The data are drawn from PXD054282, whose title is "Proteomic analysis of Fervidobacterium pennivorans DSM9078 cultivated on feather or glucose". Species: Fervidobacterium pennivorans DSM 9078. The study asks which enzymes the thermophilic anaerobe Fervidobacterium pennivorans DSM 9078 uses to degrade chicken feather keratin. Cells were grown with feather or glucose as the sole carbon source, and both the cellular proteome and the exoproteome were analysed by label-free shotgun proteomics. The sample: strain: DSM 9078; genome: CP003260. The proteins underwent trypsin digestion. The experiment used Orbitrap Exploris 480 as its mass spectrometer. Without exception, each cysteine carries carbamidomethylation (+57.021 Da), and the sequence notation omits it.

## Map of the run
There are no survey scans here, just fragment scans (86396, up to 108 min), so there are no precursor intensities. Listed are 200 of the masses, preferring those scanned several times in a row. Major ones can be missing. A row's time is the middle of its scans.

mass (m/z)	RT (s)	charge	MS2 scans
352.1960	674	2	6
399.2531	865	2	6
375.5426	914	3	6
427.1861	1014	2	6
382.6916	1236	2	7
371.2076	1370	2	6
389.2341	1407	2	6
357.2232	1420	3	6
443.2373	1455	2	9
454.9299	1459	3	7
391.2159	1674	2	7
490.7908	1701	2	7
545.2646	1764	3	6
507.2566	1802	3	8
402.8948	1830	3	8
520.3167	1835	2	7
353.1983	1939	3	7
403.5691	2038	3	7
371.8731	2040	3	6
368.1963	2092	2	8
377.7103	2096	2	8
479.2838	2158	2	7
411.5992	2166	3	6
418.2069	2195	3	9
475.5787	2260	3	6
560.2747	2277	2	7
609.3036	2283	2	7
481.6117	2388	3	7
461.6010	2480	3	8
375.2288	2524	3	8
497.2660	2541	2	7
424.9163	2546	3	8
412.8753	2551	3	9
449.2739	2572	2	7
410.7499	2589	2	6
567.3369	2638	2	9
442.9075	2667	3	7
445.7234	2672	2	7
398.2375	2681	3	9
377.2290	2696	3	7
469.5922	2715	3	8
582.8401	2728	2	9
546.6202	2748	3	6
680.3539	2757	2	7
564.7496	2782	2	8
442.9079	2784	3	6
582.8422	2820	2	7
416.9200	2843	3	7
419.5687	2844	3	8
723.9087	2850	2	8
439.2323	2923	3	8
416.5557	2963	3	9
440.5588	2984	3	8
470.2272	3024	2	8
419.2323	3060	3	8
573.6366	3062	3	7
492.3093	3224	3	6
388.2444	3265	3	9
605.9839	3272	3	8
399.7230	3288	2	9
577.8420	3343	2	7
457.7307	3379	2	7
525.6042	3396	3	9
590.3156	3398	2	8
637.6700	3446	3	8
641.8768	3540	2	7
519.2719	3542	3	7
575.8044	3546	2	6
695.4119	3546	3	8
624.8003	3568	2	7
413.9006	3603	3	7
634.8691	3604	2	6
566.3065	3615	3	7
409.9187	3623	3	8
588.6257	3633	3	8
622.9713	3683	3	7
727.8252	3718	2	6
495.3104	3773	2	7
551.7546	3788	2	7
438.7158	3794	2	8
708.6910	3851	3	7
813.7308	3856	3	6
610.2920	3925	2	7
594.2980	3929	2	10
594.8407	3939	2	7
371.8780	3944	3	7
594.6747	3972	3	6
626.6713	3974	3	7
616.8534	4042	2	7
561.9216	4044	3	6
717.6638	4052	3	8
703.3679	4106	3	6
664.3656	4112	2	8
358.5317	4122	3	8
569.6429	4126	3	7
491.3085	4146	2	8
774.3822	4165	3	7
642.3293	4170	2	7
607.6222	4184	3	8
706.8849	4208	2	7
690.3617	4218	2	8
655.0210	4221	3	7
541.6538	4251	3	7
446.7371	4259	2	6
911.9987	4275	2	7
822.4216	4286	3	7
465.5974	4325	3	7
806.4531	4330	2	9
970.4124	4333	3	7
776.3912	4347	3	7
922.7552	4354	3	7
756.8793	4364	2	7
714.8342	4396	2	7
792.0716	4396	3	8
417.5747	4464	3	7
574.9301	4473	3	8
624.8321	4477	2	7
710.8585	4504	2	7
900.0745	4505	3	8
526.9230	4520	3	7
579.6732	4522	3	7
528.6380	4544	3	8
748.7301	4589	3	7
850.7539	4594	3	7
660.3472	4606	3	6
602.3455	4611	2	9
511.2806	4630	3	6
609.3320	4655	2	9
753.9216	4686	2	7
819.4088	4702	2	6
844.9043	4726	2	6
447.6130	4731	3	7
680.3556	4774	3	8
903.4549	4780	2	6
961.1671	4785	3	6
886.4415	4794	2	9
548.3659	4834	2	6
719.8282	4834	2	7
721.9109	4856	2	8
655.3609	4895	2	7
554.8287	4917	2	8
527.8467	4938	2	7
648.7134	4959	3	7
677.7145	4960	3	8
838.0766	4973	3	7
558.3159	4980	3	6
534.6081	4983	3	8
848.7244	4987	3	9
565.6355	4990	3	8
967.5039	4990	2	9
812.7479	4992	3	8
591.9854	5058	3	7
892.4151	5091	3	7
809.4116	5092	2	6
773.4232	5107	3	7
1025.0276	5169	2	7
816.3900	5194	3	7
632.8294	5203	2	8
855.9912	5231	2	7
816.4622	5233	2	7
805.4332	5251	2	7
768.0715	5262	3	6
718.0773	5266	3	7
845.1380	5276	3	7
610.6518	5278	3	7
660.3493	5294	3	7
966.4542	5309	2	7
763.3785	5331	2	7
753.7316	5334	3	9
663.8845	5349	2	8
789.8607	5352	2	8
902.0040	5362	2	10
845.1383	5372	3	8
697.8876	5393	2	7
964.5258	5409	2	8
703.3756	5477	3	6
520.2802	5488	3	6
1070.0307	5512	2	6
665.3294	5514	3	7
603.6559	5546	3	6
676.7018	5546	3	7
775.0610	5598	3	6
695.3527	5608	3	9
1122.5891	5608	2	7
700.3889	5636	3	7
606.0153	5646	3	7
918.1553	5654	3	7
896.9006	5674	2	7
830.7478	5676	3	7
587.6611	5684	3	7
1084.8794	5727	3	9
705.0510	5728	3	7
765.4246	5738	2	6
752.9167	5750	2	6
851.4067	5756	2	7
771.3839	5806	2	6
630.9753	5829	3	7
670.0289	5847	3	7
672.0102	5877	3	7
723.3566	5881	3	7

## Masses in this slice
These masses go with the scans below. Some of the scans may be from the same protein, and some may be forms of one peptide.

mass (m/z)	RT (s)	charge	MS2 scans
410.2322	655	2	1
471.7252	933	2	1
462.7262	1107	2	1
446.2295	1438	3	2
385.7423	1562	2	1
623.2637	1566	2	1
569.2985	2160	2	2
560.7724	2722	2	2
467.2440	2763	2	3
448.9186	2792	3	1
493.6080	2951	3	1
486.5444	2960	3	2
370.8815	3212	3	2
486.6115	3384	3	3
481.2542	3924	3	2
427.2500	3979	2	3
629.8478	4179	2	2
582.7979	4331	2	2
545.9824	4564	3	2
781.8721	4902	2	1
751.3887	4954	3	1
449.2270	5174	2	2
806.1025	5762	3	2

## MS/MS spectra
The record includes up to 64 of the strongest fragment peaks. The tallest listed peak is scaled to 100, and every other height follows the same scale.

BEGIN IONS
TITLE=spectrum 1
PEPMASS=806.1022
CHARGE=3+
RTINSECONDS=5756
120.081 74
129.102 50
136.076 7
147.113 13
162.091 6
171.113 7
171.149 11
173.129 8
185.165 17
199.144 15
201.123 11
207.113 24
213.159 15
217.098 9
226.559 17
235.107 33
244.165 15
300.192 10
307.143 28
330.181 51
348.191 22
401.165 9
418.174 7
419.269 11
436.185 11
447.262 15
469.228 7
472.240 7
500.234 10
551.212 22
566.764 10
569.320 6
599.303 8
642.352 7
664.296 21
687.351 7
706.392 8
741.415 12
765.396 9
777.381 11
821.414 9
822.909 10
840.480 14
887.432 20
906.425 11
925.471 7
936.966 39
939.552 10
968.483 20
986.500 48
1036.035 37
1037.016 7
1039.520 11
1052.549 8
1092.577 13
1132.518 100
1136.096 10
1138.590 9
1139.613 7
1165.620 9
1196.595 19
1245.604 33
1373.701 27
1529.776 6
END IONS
Matches: {"KAIKDFFDSILVNYNQLYPK": 0.90}
Protein: CRISPR system single-strand-specific deoxyribonuclease Cas10/Csm1 (subtype III-A) (Ferpe_1554, H9UDM8)
Ions assigned:
- 120.081: immonium F
- 129.102: y1-H2O+
- 136.076: immonium Y
- 147.113: y1+
- 244.165: y2+
- 925.471: y7+
- 1039.520: y8+
- 1052.549: b9+
- 1136.096: y19-NH3++
- 1138.590: y9+
- 1165.620: b10+
Probable co-eluting peptide: FSIVVVEDGVKLPEEIIDECK [z=3] - b2+ 235.107, y2+ 307.143, b3+ 348.191, y3+ 436.185, b4+ 447.262, y4+ 551.212, y5+ 664.296, y6+ 777.381, y7+ 906.425, y9+ 1132.518, y10+ 1245.604, y11+ 1373.701

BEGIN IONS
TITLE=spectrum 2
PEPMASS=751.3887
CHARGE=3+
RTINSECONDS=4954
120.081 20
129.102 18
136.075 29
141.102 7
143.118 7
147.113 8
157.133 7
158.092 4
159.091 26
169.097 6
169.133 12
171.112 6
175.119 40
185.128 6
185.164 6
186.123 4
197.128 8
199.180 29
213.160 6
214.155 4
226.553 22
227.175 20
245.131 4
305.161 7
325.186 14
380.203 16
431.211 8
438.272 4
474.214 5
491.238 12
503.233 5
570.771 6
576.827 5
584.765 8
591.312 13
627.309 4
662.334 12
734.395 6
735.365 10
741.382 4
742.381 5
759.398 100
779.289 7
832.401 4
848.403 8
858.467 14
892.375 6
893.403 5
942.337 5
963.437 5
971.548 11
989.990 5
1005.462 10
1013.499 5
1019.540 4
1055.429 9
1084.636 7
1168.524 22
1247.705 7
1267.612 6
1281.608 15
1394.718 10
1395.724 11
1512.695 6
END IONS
Matches: {"ILYCGGGHFYLLVPASTIDR": 0.90}
Protein: CRISPR system single-strand-specific deoxyribonuclease Cas10/Csm1 (subtype III-A) (Ferpe_1554, H9UDM8)
Ions assigned:
- 120.081: immonium F
- 136.075: immonium Y
- 141.102: int(PA-CO)
- 158.092: y1-NH3+
- 169.097: int(PA)
- 169.133: int(VP-CO)
- 175.119: y1+
- 185.164: int(LV-CO)
- 197.128: int(VP)
- 199.180: a2+
- 213.160: int(LV)
- 227.175: b2+
- 380.203: y7++
- 503.233: b9++
- 584.765: b10++
- 591.312: y5+
- 741.382: y7-H2O+
- 759.398: y7+
- 858.467: y8+
- 971.548: y9+
- 1005.462: b9+
- 1013.499: y18++
- 1084.636: y10+
- 1168.524: b10+
- 1247.705: y11+
- 1281.608: b11+

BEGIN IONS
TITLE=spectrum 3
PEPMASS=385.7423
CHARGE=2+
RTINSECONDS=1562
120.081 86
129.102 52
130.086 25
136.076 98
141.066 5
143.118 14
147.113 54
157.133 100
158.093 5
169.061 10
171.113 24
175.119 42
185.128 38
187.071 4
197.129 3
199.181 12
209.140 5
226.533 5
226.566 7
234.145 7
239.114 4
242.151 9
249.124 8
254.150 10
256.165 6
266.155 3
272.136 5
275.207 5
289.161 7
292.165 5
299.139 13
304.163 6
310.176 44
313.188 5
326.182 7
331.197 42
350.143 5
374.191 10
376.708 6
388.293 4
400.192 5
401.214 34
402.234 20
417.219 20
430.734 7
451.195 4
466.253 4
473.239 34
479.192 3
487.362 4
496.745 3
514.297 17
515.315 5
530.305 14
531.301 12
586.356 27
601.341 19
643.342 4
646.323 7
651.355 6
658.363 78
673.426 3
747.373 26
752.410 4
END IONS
Matches: {"AIAIAPSK": 0.99}
Protein: CRISPR system single-strand-specific deoxyribonuclease Cas10/Csm1 (subtype III-A) (Ferpe_1554, H9UDM8)
Ions assigned:
- 129.102: y1-H2O+
- 130.086: y1-NH3+
- 147.113: y1+
- 157.133: a2+
- 185.128: b2+
- 234.145: y2+
- 256.165: b3+
- 313.188: y3-H2O+
- 331.197: y3+
- 402.234: y4+
- 515.315: y5+
- 586.356: y6+

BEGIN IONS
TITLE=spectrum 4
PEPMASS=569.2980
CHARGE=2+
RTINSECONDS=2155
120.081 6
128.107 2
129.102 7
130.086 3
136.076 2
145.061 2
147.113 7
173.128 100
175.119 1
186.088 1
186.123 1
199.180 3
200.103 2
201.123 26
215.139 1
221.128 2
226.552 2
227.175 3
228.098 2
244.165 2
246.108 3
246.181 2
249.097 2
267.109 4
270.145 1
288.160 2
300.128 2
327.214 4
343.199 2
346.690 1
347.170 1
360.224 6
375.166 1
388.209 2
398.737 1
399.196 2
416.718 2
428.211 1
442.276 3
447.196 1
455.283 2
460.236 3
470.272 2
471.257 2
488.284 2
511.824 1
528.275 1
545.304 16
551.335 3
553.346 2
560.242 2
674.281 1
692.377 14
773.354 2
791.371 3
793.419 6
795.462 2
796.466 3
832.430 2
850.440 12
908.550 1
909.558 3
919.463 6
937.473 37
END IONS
Matches: {"SLSGTFGQNVK": 0.99}
Protein: CRISPR system single-strand-specific deoxyribonuclease Cas10/Csm1 (subtype III-A) (Ferpe_1554, H9UDM8)
Ions assigned:
- 120.081: immonium F
- 129.102: y1-H2O+
- 130.086: y1-NH3+
- 145.061: int(SG)
- 147.113: y1+
- 173.128: a2+
- 186.088: int(GQ)
- 201.123: b2+
- 228.098: int(SGT-H2O)
- 246.108: int(SGT)
- 246.181: y2+
- 270.145: b3-H2O+
- 300.128: int(GQN)
- 343.199: y3-NH3+
- 346.690: y6++
- 360.224: y3+
- 388.209: y7-H2O++
- 399.196: int(GQNV)
- 416.718: y8-H2O++
- 428.211: b5-H2O+
- 447.196: int(FGQN)
- 460.236: y9-H2O++
- 470.272: y4-H2O+
- 471.257: y4-NH3+
- 488.284: y4+
- 528.275: y5-NH3+
- 545.304: y5+
- 692.377: y6+
- 793.419: y7+
- 832.430: y8-H2O+
- 850.440: y8+
- 919.463: y9-H2O+
- 937.473: y9+

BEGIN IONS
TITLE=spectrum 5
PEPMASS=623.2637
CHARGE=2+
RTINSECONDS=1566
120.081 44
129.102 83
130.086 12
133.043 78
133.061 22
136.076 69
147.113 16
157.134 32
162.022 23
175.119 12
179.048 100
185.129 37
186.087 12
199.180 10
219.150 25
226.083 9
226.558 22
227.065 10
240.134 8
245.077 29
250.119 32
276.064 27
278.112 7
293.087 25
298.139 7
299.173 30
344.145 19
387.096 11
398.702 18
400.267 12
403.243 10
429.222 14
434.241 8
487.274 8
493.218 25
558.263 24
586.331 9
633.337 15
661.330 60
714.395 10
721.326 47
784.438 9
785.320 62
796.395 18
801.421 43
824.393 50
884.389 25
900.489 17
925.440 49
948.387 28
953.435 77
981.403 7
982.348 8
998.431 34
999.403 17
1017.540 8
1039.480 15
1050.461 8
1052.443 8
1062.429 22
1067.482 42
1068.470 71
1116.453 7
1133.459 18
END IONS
Matches: {"FVREEYENC": 0.99}
Protein: CRISPR system single-strand-specific deoxyribonuclease Cas10/Csm1 (subtype III-A) (Ferpe_1554, H9UDM8)
Ions assigned:
- 120.081: immonium F
- 133.043: immonium C(cam)
- 136.076: immonium Y
- 179.048: y1+
- 219.150: a2+
- 276.064: y2-NH3+
- 293.087: y2+
- 403.243: b3+
- 633.337: a5+
- 661.330: b5+
- 796.395: a6+
- 824.393: b6+
- 925.440: a7+
- 953.435: b7+
- 982.348: y7-NH3+
- 1039.480: a8+
- 1050.461: b8-NH3+
- 1067.482: b8+

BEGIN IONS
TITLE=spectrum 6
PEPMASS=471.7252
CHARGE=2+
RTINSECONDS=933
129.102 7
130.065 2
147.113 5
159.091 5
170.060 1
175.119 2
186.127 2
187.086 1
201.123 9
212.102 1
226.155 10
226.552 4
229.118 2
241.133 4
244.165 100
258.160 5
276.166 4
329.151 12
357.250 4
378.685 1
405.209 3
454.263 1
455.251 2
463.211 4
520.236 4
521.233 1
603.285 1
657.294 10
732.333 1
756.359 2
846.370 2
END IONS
Matches: {"WVHDETR": 0.99}
Protein: CRISPR system single-strand-specific deoxyribonuclease Cas10/Csm1 (subtype III-A) (Ferpe_1554, H9UDM8)
Ions assigned:
- 159.091: immonium W
- 175.119: y1+
- 258.160: a2+
- 276.166: y2+
- 329.151: y5++
- 378.685: y6++
- 405.209: y3+
- 463.211: p-NH3++
- 520.236: y4+
- 657.294: y5+
- 756.359: y6+

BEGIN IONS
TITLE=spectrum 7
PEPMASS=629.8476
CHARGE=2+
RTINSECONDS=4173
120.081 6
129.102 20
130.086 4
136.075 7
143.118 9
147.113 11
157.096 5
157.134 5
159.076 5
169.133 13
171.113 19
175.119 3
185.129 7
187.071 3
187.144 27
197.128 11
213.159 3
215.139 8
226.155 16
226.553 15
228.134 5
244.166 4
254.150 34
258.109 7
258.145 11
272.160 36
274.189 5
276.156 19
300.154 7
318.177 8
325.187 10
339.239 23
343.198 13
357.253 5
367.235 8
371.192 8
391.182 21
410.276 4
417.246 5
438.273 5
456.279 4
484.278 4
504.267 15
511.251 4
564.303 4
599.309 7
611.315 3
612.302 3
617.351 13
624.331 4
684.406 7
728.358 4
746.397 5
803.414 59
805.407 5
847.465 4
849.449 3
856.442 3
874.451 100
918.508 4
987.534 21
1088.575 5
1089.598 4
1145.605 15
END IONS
Matches: {"LGTIAGELLDEK": 0.99}
Protein: CRISPR system single-strand-specific deoxyribonuclease Cas10/Csm1 (subtype III-A) (Ferpe_1554, H9UDM8)
Ions assigned:
- 129.102: y1-H2O+
- 130.086: y1-NH3+
- 143.118: a2+
- 147.113: y1+
- 157.134: int(IA-CO)
- 159.076: int(GT)
- 171.113: b2+
- 185.129: int(IA)
- 187.071: int(GE)
- 187.144: int(TI-CO)
- 197.128: int(TI-H2O)
- 215.139: int(TI)
- 244.166: a3+
- 254.150: b3-H2O+
- 258.109: int(AGE)
- 258.145: y2-H2O+
- 272.160: b3+
- 276.156: y2+
- 300.154: int(GEL)
- 343.198: int(GTIA)
- 367.235: b4-H2O+
- 371.192: int(IAGE)
- 391.182: y3+
- 438.273: b5-H2O+
- 456.279: b5+
- 504.267: y4+
- 564.303: y11-H2O++
- 617.351: y5+
- 624.331: b7-H2O+
- 746.397: y6+
- 803.414: y7+
- 856.442: y8-H2O+
- 874.451: y8+
- 987.534: y9+
- 1088.575: y10+
- 1145.605: y11+

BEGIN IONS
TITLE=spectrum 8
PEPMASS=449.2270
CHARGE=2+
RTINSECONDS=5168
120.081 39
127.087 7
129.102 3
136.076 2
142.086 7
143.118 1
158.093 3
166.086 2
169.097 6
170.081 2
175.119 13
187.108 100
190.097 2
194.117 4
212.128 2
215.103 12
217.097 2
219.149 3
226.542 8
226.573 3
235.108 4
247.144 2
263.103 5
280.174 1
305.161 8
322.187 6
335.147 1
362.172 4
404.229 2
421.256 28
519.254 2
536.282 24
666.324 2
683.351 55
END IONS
Matches: {"DVFDVFR": 0.99}
Protein: CRISPR system single-strand-specific deoxyribonuclease Cas10/Csm1 (subtype III-A) (Ferpe_1554, H9UDM8)
Ions assigned:
- 120.081: immonium F
- 158.093: y1-NH3+
- 175.119: y1+
- 187.108: a2+
- 215.103: b2+
- 219.149: int(VF-CO)
- 235.108: int(FD-CO)
- 247.144: int(VF)
- 263.103: int(FD)
- 305.161: y2-NH3+
- 322.187: y2+
- 362.172: b3+
- 404.229: y3-NH3+
- 421.256: y3+
- 519.254: y4-NH3+
- 536.282: y4+
- 666.324: y5-NH3+
- 683.351: y5+

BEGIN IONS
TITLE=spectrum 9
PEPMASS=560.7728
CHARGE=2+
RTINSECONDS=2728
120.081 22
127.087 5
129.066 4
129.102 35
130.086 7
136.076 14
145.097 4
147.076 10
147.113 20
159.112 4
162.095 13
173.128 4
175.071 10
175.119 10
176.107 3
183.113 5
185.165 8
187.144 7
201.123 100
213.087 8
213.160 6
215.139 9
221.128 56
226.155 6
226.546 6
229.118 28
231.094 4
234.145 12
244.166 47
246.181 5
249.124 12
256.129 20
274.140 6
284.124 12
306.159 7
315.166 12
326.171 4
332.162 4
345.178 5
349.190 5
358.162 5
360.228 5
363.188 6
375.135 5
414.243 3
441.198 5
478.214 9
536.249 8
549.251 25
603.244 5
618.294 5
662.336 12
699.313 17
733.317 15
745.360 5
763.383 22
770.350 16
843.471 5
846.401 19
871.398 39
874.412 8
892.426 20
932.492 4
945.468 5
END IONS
Matches: {"DLETIADESK": 0.99}
Protein: CRISPR system single-strand-specific deoxyribonuclease Cas10/Csm1 (subtype III-A) (Ferpe_1554, H9UDM8)
Ions assigned:
- 129.102: y1-H2O+
- 130.086: y1-NH3+
- 147.113: y1+
- 201.123: a2+
- 229.118: b2+
- 234.145: y2+
- 345.178: y3-H2O+
- 358.162: b3+
- 363.188: y3+
- 441.198: b4-H2O+
- 478.214: y4+
- 549.251: y5+
- 662.336: y6+
- 763.383: y7+
- 874.412: y8-H2O+
- 892.426: y8+

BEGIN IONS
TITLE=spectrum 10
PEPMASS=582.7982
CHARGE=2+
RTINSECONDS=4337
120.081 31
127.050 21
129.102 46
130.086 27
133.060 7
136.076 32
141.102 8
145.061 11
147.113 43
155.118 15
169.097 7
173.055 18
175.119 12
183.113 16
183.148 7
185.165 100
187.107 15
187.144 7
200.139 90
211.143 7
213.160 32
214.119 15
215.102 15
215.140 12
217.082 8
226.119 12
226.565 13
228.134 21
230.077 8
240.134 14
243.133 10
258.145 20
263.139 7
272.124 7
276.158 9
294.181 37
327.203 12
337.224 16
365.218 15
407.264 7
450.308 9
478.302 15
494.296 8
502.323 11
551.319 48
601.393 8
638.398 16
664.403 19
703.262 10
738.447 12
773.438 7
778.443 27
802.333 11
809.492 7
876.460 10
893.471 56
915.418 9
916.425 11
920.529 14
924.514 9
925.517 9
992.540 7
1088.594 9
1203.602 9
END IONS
Matches: {"GDVDNLGSIFK": 0.99}
Protein: CRISPR system single-strand-specific deoxyribonuclease Cas10/Csm1 (subtype III-A) (Ferpe_1554, H9UDM8)
Ions assigned:
- 120.081: immonium F
- 129.102: y1-H2O+
- 130.086: y1-NH3+
- 145.061: a2+
- 147.113: y1+
- 173.055: b2+
- 240.134: int(LGS-H2O)
- 258.145: int(LGS)
- 272.124: b3+
- 294.181: y2+
- 407.264: y3+
- 494.296: y4+
- 551.319: y5+
- 664.403: y6+
- 778.443: y7+
- 893.471: y8+
- 992.540: y9+
Probable co-eluting peptide: LVNITDYDAHVLLEK [z=3] - b2+ 213.160, b3+ 327.203, y4+ 502.323, y5+ 601.393, y6+ 738.447, y7+ 809.492, y8+ 924.514

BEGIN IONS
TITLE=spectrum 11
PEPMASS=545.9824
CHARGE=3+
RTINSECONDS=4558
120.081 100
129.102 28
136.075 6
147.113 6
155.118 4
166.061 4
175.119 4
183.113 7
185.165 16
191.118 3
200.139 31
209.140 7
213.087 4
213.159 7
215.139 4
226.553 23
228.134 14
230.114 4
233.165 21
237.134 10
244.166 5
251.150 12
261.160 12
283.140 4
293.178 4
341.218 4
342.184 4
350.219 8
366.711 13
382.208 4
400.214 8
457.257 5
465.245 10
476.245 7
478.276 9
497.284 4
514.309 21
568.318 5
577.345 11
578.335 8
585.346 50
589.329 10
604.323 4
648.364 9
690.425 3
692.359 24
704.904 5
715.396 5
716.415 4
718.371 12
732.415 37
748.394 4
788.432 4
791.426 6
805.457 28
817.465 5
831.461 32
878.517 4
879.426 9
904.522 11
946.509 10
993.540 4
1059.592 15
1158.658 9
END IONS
Matches: {"NLLHVLDVFANRPK": 0.99}
Protein: CRISPR system single-strand-specific deoxyribonuclease Cas10/Csm1 (subtype III-A) (Ferpe_1554, H9UDM8)
Ions assigned:
- 120.081: immonium F
- 129.102: y1-H2O+
- 147.113: y1+
- 185.165: int(VL-CO)
- 200.139: a2+
- 209.140: int(HV-CO)
- 213.159: int(VL)
- 228.134: b2+
- 237.134: int(HV)
- 244.166: y2+
- 251.150: int(LH)
- 293.178: y5++
- 341.218: b3+
- 350.219: int(LHV)
- 366.711: y6++
- 465.245: y8-NH3++
- 478.276: b4+
- 497.284: y4-NH3+
- 514.309: y4+
- 568.318: y5-NH3+
- 577.345: b5+
- 585.346: y5+
- 648.364: y11++
- 690.425: b6+
- 704.904: y12++
- 732.415: y6+
- 788.432: b7-NH3+
- 805.457: b7+
- 904.522: b8+
- 946.509: y8+
- 1059.592: y9+
- 1158.658: y10+

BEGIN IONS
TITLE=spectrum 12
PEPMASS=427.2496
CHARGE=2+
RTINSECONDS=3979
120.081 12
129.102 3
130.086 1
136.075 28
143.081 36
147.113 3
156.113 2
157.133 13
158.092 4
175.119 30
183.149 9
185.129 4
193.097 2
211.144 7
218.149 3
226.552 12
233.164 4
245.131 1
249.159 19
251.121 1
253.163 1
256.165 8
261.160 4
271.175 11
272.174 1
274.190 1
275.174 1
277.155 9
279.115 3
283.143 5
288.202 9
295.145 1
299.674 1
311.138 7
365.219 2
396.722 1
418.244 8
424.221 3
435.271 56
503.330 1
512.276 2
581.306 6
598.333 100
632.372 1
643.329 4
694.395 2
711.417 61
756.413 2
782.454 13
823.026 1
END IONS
Matches: {"AALYFLR": 0.99}
Protein: CRISPR system single-strand-specific deoxyribonuclease Cas10/Csm1 (subtype III-A) (Ferpe_1554, H9UDM8)
Ions assigned:
- 120.081: immonium F
- 136.075: immonium Y
- 143.081: b2+
- 157.133: int(AL-CO)
- 158.092: y1-NH3+
- 175.119: y1+
- 185.129: int(AL)
- 233.164: int(FL-CO)
- 249.159: int(LY-CO)
- 256.165: b3+
- 261.160: int(FL)
- 271.175: y2-NH3+
- 277.155: int(LY)
- 283.143: int(YF-CO)
- 288.202: y2+
- 299.674: y4++
- 311.138: int(YF)
- 418.244: p-H2O++
- 424.221: int(LYF)
- 435.271: y3+
- 581.306: y4-NH3+
- 598.333: y4+
- 694.395: y5-NH3+
- 711.417: y5+
- 782.454: y6+

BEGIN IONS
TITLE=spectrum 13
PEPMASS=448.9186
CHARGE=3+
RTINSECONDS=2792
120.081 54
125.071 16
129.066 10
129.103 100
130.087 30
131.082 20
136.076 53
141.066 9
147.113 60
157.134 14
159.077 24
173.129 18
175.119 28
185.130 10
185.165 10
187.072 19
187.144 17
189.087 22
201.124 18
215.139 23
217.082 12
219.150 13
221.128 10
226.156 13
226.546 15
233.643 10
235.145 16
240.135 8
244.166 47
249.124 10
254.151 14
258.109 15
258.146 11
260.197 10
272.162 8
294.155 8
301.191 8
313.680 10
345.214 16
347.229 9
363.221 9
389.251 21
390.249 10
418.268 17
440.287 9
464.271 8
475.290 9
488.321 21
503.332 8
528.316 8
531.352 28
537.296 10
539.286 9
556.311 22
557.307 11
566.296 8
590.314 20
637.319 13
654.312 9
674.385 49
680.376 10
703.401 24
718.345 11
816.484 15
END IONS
Matches: {"GTIAGELLDEKAK": 0.99}
Protein: CRISPR system single-strand-specific deoxyribonuclease Cas10/Csm1 (subtype III-A) (Ferpe_1554, H9UDM8)
Ions assigned:
- 129.103: y1-H2O+
- 130.087: y1-NH3+
- 131.082: a2+
- 141.066: b2-H2O+
- 147.113: y1+
- 159.077: b2+
- 201.124: y2-NH3+
- 244.166: a3+
- 254.151: b3-H2O+
- 258.109: int(AGE)
- 272.162: b3+
- 475.290: y4+
- 537.296: y10++
- 590.314: y5+
- 703.401: y6+
- 816.484: y7+

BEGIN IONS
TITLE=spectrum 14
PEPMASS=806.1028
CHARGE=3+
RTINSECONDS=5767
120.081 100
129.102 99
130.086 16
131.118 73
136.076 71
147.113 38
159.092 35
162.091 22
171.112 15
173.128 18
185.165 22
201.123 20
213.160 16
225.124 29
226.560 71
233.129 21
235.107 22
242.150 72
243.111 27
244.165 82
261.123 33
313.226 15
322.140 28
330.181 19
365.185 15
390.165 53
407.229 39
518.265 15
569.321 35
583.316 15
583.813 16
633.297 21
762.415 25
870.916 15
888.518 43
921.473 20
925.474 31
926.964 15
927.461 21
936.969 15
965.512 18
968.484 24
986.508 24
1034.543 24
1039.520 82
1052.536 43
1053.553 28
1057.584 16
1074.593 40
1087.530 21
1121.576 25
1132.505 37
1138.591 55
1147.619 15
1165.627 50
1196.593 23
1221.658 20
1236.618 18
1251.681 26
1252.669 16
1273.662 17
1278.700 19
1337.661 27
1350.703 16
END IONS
Same precursor as scan 1 and at about the same time. Shared peaks include that scan's b9+, b10+, y1+, y2+, y7+, y8+ and y9+.
Matches: {"KAIKDFFDSILVNYNQLYPK": 0.99}
Protein: CRISPR system single-strand-specific deoxyribonuclease Cas10/Csm1 (subtype III-A) (Ferpe_1554, H9UDM8)
Ions assigned:
- 120.081: immonium F
- 129.102: y1-H2O+
- 130.086: y1-NH3+
- 136.076: immonium Y
- 147.113: y1+
- 244.165: y2+
- 313.226: b3+
- 407.229: y3+
- 518.265: b9-NH3++
- 583.316: b10++
- 583.813: b10++ 13C
- 762.415: y6+
- 925.474: y7+
- 965.512: b8+
- 1039.520: y8+
- 1052.536: b9+
- 1138.591: y9+
- 1147.619: b10-H2O+
- 1165.627: b10+
- 1251.681: y10+
- 1278.700: b11+
Probable co-eluting peptide: LQTGYLDTWTDSLDEALKM[+15.9949]AK [z=3] - b2+ 242.150, y3+ 365.185, y8+ 921.473, y11+ 1236.618, y12+ 1337.661

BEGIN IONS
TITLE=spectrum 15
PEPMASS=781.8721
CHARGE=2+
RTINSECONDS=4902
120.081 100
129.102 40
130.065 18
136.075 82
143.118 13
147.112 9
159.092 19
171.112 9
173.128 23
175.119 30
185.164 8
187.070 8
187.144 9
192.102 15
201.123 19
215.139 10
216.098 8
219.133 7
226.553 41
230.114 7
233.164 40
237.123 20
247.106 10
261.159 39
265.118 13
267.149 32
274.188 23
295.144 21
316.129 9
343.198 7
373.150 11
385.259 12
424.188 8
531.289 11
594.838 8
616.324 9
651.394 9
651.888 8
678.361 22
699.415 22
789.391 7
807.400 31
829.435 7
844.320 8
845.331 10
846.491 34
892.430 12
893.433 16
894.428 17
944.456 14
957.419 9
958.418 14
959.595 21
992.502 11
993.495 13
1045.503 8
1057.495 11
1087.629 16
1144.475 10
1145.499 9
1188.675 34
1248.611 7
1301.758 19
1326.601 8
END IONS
Matches: {"FFEFSKNDELSIS": 0.60}
Protein: CRISPR system single-strand-specific deoxyribonuclease Cas10/Csm1 (subtype III-A) (Ferpe_1554, H9UDM8), if the peptide is right
Ions assigned:
- 120.081: immonium F
- 201.123: y2-H2O+
- 219.133: y2+
- 267.149: a2+
- 295.144: b2+
- 424.188: b3+
- 992.502: y9+
- 1144.475: b9+
- 1326.601: b11-H2O+

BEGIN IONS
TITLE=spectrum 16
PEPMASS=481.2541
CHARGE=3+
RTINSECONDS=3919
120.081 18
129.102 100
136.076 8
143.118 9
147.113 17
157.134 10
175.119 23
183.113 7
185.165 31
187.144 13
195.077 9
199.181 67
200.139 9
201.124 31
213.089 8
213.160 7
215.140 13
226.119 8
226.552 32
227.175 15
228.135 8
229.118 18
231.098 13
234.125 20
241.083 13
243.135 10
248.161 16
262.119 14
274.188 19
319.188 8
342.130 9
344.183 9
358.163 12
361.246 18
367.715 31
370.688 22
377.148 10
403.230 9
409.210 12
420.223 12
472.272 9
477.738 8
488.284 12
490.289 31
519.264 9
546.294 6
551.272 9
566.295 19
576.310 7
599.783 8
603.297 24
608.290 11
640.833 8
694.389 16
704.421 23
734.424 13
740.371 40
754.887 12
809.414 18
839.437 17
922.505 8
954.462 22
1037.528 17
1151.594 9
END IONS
Matches: {"LLNFDVHDELAR": 0.99}
Protein: CRISPR system single-strand-specific deoxyribonuclease Cas10/Csm1 (subtype III-A) (Ferpe_1554, H9UDM8)
Ions assigned:
- 120.081: immonium F
- 175.119: y1+
- 199.181: a2+
- 227.175: b2+
- 358.163: int(DEL)
- 370.688: y6++
- 377.148: int(NFD)
- 420.223: b7++
- 477.738: b8++
- 488.284: b4+
- 551.272: y9++
- 599.783: y10-NH3++
- 608.290: y10++
- 740.371: y6+
- 839.437: b7+
- 954.462: b8+

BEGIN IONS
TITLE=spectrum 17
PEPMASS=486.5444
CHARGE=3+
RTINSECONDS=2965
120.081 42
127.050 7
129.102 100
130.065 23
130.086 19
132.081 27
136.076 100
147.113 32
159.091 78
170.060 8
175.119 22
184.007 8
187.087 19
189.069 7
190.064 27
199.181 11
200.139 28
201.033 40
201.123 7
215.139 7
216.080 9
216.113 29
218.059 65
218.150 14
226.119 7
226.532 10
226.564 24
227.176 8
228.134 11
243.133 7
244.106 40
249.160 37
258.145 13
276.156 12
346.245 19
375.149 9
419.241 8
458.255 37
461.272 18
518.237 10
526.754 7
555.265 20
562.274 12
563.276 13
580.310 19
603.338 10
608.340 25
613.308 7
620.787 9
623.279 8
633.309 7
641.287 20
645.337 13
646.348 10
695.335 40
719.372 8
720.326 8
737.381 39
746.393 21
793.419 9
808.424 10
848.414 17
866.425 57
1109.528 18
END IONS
Matches: {"GCMGWEEFDKAK": 0.99}
Protein: CRISPR system single-strand-specific deoxyribonuclease Cas10/Csm1 (subtype III-A) (Ferpe_1554, H9UDM8)
Ions assigned:
- 120.081: immonium F
- 129.102: y1-H2O+
- 130.086: y1-NH3+
- 147.113: y1+
- 159.091: immonium W
- 190.064: a2+
- 200.139: y2-H2O+
- 201.123: y2-NH3+
- 218.059: b2+
- 218.150: y2+
- 346.245: y3+
- 375.149: int(MGW)
- 461.272: y4+
- 526.754: y8++
- 555.265: y9++
- 608.340: y5+
- 620.787: y10++
- 719.372: y6-H2O+
- 737.381: y6+
- 848.414: y7-H2O+
- 866.425: y7+
- 1109.528: y9+

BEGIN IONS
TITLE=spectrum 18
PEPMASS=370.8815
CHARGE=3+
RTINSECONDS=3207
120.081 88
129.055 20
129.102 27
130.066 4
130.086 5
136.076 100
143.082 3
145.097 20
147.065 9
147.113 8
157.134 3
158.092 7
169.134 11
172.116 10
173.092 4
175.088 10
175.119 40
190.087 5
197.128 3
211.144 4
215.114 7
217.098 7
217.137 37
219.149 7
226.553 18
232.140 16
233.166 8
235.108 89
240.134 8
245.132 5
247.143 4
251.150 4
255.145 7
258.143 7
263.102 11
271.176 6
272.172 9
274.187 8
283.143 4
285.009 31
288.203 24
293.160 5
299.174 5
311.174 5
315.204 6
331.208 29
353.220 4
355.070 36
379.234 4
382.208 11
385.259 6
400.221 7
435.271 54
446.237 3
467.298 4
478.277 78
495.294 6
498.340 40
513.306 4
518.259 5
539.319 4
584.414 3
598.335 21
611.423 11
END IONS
Compared with scan 12, the neutral mass is about 257.14 Da heavier. The peaks in common include scan 12's y1+, y2+, y3+ and y4+. Shifted by that mass: that scan's b2+ to 400.221 (b4+ here), b3+ to 513.306 (b5+ here).
Matches: {"EKAALYFLR": 0.95}
Protein: CRISPR system single-strand-specific deoxyribonuclease Cas10/Csm1 (subtype III-A) (Ferpe_1554, H9UDM8)
Ions assigned:
- 120.081: immonium F
- 136.076: immonium Y
- 158.092: y1-NH3+
- 175.119: y1+
- 240.134: b2-H2O+
- 258.143: b2+
- 271.176: y2-NH3+
- 288.203: y2+
- 311.174: b3-H2O+
- 382.208: b4-H2O+
- 400.221: b4+
- 435.271: y3+
- 495.294: b5-H2O+
- 513.306: b5+
- 598.335: y4+

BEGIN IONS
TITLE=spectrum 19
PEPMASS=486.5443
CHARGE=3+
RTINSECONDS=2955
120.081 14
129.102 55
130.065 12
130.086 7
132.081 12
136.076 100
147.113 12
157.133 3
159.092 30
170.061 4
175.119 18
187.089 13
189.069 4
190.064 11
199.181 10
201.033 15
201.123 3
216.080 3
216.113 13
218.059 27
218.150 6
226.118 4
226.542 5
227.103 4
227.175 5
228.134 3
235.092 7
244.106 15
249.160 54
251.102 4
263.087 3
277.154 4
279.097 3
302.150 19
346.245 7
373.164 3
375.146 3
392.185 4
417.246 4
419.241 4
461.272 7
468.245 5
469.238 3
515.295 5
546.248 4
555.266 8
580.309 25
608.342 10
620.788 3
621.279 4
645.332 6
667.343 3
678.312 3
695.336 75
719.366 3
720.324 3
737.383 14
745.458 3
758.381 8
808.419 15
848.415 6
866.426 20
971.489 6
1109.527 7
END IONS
Same precursor as scan 17 and at about the same time. The peaks in common include scan 17's y3+, y4+, y5+, y6+, y7+, y9+, y9++ and y10++.
Matches: {"GCMGWEEFDKAK": 0.99}
Protein: CRISPR system single-strand-specific deoxyribonuclease Cas10/Csm1 (subtype III-A) (Ferpe_1554, H9UDM8)
Ions assigned:
- 120.081: immonium F
- 129.102: y1-H2O+
- 130.086: y1-NH3+
- 147.113: y1+
- 159.092: immonium W
- 190.064: a2+
- 201.123: y2-NH3+
- 218.059: b2+
- 218.150: y2+
- 346.245: y3+
- 375.146: int(MGW)
- 461.272: y4+
- 555.266: y9++
- 608.342: y5+
- 620.788: y10++
- 719.366: y6-H2O+
- 737.383: y6+
- 848.415: y7-H2O+
- 866.426: y7+
- 1109.527: y9+
Probable co-eluting peptide: YIDYLER [z=2] - y1+ 175.119, b2+ 277.154, b3+ 392.185, y3+ 417.246, y4+ 580.309, y5+ 695.336, y6+ 808.419

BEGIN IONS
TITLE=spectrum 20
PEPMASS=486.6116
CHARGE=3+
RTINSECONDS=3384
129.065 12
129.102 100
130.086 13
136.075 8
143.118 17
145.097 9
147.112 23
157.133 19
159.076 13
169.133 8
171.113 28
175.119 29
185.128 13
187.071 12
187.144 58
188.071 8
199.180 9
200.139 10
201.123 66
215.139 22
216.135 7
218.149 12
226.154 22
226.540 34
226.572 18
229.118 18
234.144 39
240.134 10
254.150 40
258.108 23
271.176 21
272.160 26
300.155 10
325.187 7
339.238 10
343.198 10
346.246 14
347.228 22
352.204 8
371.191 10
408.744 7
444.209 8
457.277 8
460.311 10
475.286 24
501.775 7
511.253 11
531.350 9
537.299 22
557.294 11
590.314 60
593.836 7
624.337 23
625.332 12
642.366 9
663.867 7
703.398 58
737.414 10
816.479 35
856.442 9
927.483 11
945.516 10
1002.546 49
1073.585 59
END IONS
Against scan 13, the neutral mass is about 113.08 Da heavier. The peaks in common include that scan's y1+, y4+, y5+, y6+, y7+ and y10++. Moved by the same mass: scan 13's b2+ to 272.160 (b3+ here).
Matches: {"LGTIAGELLDEKAK": 0.99}
Protein: CRISPR system single-strand-specific deoxyribonuclease Cas10/Csm1 (subtype III-A) (Ferpe_1554, H9UDM8)
Ions assigned:
- 129.065: int(AG)
- 129.102: y1-H2O+
- 130.086: y1-NH3+
- 143.118: a2+
- 147.112: y1+
- 157.133: int(IA-CO)
- 159.076: int(GT)
- 171.113: b2+
- 185.128: int(IA)
- 187.071: int(GE)
- 187.144: int(TI-CO)
- 200.139: y2-H2O+
- 201.123: y2-NH3+
- 215.139: int(TI)
- 218.149: y2+
- 229.118: int(LD)
- 254.150: b3-H2O+
- 258.108: int(AGE)
- 272.160: b3+
- 300.155: int(GEL)
- 343.198: y6-H2O++
- 346.246: y3+
- 352.204: y6++
- 371.191: int(IAGE)
- 408.744: y7++
- 444.209: int(DEKA)
- 457.277: y4-H2O+
- 475.286: y4+
- 501.775: y9++
- 537.299: y10++
- 590.314: y5+
- 593.836: y11++
- 624.337: b7-H2O+
- 663.867: y13-H2O++
- 703.398: y6+
- 737.414: b8-H2O+
- 816.479: y7+
- 945.516: y8+
- 1002.546: y9+
- 1073.585: y10+

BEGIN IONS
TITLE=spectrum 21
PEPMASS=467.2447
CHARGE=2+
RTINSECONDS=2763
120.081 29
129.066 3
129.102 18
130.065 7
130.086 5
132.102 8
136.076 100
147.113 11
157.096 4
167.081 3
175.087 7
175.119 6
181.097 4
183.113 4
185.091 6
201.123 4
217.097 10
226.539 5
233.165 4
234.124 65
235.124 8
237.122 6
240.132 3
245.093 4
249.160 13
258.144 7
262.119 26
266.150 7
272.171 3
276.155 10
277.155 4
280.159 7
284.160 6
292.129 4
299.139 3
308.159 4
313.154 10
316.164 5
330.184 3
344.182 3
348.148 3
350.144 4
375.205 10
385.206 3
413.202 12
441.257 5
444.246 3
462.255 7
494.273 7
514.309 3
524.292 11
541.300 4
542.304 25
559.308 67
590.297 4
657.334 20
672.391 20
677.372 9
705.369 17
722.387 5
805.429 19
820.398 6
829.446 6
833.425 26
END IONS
Matches: {"LYYYVGR": 0.95}
Protein: CRISPR system single-strand-specific deoxyribonuclease Cas10/Csm1 (subtype III-A) (Ferpe_1554, H9UDM8)
Ions assigned:
- 136.076: immonium Y
- 175.119: y1+
- 249.160: a2+
- 277.155: b2+
- 494.273: y4+
- 657.334: y5+
- 820.398: y6+

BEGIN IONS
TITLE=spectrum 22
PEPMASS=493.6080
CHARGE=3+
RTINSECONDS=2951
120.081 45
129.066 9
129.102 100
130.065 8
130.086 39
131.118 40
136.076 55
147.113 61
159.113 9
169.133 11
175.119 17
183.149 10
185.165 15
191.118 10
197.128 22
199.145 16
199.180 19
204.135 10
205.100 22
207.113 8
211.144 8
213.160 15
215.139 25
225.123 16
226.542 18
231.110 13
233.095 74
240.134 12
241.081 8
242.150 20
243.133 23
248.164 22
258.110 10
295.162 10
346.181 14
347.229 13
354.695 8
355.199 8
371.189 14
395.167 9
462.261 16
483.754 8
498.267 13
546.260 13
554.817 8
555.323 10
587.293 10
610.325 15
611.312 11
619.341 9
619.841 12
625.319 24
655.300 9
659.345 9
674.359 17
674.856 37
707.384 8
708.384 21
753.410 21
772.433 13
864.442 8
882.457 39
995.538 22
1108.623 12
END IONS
Matches: {"LQELIEKYDVTK": 0.99}
Protein: CRISPR system single-strand-specific deoxyribonuclease Cas10/Csm1 (subtype III-A) (Ferpe_1554, H9UDM8)
Ions assigned:
- 129.102: y1-H2O+
- 130.086: y1-NH3+
- 136.076: immonium Y
- 147.113: y1+
- 215.139: int(EL-CO)
- 225.123: b2-NH3+
- 242.150: b2+
- 243.133: int(EL)
- 248.164: y2+
- 258.110: int(QE)
- 347.229: y3+
- 371.189: b3+
- 462.261: y4+
- 498.267: y8++
- 554.817: y9++
- 555.323: y9++ 13C
- 610.325: y10-H2O++
- 619.341: y10++
- 619.841: y10++ 13C
- 625.319: y5+
- 674.359: y11-H2O++
- 674.856: y11-NH3++
- 708.384: b6-H2O+
- 753.410: y6+
- 864.442: y7-H2O+
- 882.457: y7+
- 995.538: y8+
- 1108.623: y9+

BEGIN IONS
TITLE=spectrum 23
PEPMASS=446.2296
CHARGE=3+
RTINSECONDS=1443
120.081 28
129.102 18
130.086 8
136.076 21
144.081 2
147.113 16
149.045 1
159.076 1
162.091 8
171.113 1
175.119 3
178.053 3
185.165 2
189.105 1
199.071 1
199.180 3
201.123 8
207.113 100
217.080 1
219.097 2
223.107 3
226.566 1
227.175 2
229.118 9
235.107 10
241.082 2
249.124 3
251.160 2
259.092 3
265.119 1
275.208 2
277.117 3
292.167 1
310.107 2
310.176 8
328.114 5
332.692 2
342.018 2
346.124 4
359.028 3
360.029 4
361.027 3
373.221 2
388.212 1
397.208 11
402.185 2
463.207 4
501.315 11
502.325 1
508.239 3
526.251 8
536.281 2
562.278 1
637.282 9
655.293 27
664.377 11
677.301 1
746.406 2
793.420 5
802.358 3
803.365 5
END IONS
Matches: {"LGEYQNEIDKK": 0.90}
Protein: CRISPR system single-strand-specific deoxyribonuclease Cas10/Csm1 (subtype III-A) (Ferpe_1554, H9UDM8)
Ions assigned:
- 129.102: y1-H2O+
- 130.086: y1-NH3+
- 136.076: immonium Y
- 147.113: y1+
- 171.113: b2+
- 275.208: y2+
- 746.406: y6+
Probable co-eluting peptide: SFEESYK [z=2] - b2+ 235.107, y2+ 310.176, y3+ 397.208, y4+ 526.251, y5+ 655.293, y6+ 802.358

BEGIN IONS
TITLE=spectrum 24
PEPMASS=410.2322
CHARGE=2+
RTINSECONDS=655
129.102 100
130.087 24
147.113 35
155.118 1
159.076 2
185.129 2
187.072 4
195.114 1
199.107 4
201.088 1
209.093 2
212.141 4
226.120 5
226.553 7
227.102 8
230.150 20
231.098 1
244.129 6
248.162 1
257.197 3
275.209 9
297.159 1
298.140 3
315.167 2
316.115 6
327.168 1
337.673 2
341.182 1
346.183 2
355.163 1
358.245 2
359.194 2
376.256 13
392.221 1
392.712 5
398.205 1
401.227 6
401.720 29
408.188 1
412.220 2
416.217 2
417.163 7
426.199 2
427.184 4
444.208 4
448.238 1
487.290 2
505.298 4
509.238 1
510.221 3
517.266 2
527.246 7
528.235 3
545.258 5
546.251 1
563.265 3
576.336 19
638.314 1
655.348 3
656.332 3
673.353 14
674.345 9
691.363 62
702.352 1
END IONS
Matches: {"KDAETKK": 0.99}
Protein: CRISPR system single-strand-specific deoxyribonuclease Cas10/Csm1 (subtype III-A) (Ferpe_1554, H9UDM8)
Ions assigned:
- 129.102: y1-H2O+
- 130.087: y1-NH3+
- 147.113: y1+
- 159.076: int(DA-CO)
- 187.072: int(DA)
- 201.088: int(AE)
- 212.141: int(TK-H2O)
- 226.120: b2-H2O+
- 227.102: b2-NH3+
- 230.150: int(TK)
- 231.098: int(ET)
- 244.129: b2+
- 257.197: y2-H2O+
- 275.209: y2+
- 297.159: b3-H2O+
- 298.140: b3-NH3+
- 315.167: b3+
- 316.115: int(DAE)
- 337.673: y6-NH3++
- 341.182: int(ETK-H2O)
- 346.183: y6++
- 358.245: y3-H2O+
- 359.194: int(ETK)
- 376.256: y3+
- 401.227: p-H2O++
- 401.720: p-NH3++
- 416.217: a4+
- 417.163: int(DAET)
- 426.199: b4-H2O+
- 427.184: b4-NH3+
- 444.208: b4+
- 487.290: y4-H2O+
- 505.298: y4+
- 517.266: a5+
- 527.246: b5-H2O+
- 528.235: b5-NH3+
- 545.258: b5+
- 576.336: y5+
- 655.348: b6-H2O+
- 656.332: b6-NH3+
- 673.353: b6+
- 691.363: y6+

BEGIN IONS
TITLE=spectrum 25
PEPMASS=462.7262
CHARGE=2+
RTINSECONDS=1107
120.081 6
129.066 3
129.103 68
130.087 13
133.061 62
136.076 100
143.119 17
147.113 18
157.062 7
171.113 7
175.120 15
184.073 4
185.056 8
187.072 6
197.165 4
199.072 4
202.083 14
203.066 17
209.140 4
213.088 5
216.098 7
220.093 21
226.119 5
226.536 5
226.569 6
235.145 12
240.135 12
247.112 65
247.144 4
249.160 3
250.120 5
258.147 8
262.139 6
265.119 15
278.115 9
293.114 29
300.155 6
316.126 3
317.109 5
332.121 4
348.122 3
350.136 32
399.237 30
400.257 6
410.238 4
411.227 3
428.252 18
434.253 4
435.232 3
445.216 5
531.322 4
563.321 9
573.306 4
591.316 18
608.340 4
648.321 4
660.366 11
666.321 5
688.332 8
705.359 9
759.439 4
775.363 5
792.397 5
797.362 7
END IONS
Matches: {"KEGLYNSN": 0.99}
Protein: CRISPR system single-strand-specific deoxyribonuclease Cas10/Csm1 (subtype III-A) (Ferpe_1554, H9UDM8)
Ions assigned:
- 133.061: y1+
- 136.076: immonium Y
- 202.083: y2-H2O+
- 203.066: y2-NH3+
- 220.093: y2+
- 240.135: b2-H2O+
- 258.147: b2+
- 300.155: int(EGL)
- 316.126: y3-H2O+
- 317.109: y3-NH3+
- 400.257: a4+
- 410.238: b4-H2O+
- 411.227: b4-NH3+
- 428.252: b4+
- 563.321: a5+
- 573.306: b5-H2O+
- 591.316: b5+
- 688.332: b6-NH3+
- 705.359: b6+
- 775.363: b7-NH3+
- 792.397: b7+

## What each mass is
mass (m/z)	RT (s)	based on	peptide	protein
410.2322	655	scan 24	KDAETKK	CRISPR system single-strand-specific deoxyribonuclease Cas10/Csm1 (subtype III-A) (H9UDM8)
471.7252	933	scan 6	WVHDETR	CRISPR system single-strand-specific deoxyribonuclease Cas10/Csm1 (subtype III-A) (H9UDM8)
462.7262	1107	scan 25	KEGLYNSN	CRISPR system single-strand-specific deoxyribonuclease Cas10/Csm1 (subtype III-A) (H9UDM8)
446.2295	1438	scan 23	LGEYQNEIDKK	CRISPR system single-strand-specific deoxyribonuclease Cas10/Csm1 (subtype III-A) (H9UDM8)
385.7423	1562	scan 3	AIAIAPSK	CRISPR system single-strand-specific deoxyribonuclease Cas10/Csm1 (subtype III-A) (H9UDM8)
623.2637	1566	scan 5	FVREEYENC	CRISPR system single-strand-specific deoxyribonuclease Cas10/Csm1 (subtype III-A) (H9UDM8)
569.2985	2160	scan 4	SLSGTFGQNVK	CRISPR system single-strand-specific deoxyribonuclease Cas10/Csm1 (subtype III-A) (H9UDM8)
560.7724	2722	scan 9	DLETIADESK	CRISPR system single-strand-specific deoxyribonuclease Cas10/Csm1 (subtype III-A) (H9UDM8)
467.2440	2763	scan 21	LYYYVGR	CRISPR system single-strand-specific deoxyribonuclease Cas10/Csm1 (subtype III-A) (H9UDM8)
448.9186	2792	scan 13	GTIAGELLDEKAK	CRISPR system single-strand-specific deoxyribonuclease Cas10/Csm1 (subtype III-A) (H9UDM8)
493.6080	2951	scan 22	LQELIEKYDVTK	CRISPR system single-strand-specific deoxyribonuclease Cas10/Csm1 (subtype III-A) (H9UDM8)
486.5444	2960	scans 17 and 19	GCMGWEEFDKAK	CRISPR system single-strand-specific deoxyribonuclease Cas10/Csm1 (subtype III-A) (H9UDM8)
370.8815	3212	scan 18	EKAALYFLR	CRISPR system single-strand-specific deoxyribonuclease Cas10/Csm1 (subtype III-A) (H9UDM8)
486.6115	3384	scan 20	LGTIAGELLDEKAK	CRISPR system single-strand-specific deoxyribonuclease Cas10/Csm1 (subtype III-A) (H9UDM8)
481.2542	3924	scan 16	LLNFDVHDELAR	CRISPR system single-strand-specific deoxyribonuclease Cas10/Csm1 (subtype III-A) (H9UDM8)
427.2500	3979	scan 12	AALYFLR	CRISPR system single-strand-specific deoxyribonuclease Cas10/Csm1 (subtype III-A) (H9UDM8)
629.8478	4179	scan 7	LGTIAGELLDEK	CRISPR system single-strand-specific deoxyribonuclease Cas10/Csm1 (subtype III-A) (H9UDM8)
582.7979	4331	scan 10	GDVDNLGSIFK	CRISPR system single-strand-specific deoxyribonuclease Cas10/Csm1 (subtype III-A) (H9UDM8)
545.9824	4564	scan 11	NLLHVLDVFANRPK	CRISPR system single-strand-specific deoxyribonuclease Cas10/Csm1 (subtype III-A) (H9UDM8)
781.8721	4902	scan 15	FFEFSKNDELSIS (uncertain)	CRISPR system single-strand-specific deoxyribonuclease Cas10/Csm1 (subtype III-A) (H9UDM8), if the peptide is right
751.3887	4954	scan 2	ILYCGGGHFYLLVPASTIDR	CRISPR system single-strand-specific deoxyribonuclease Cas10/Csm1 (subtype III-A) (H9UDM8)
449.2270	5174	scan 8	DVFDVFR	CRISPR system single-strand-specific deoxyribonuclease Cas10/Csm1 (subtype III-A) (H9UDM8)
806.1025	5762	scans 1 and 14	KAIKDFFDSILVNYNQLYPK	CRISPR system single-strand-specific deoxyribonuclease Cas10/Csm1 (subtype III-A) (H9UDM8)

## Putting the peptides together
- Scans 1, 2, 3, 4, 5, 6, 7, 8, 9, 10, 11, 12, 13, 14, 16, 17, 18, 19, 20, 21, 22, 23, 24 and 25: 22 peptides of CRISPR system single-strand-specific deoxyribonuclease Cas10/Csm1 (subtype III-A) (Ferpe_1554, H9UDM8). These scans cover residues 335-373, 396-407, 486-492, 549-558, 568-589, 614-622, 666-673, 680-693, 701-721, 727-752, 760-766, 771-796 and 803-809 of its 826 residues. Scan 15 may belong here too.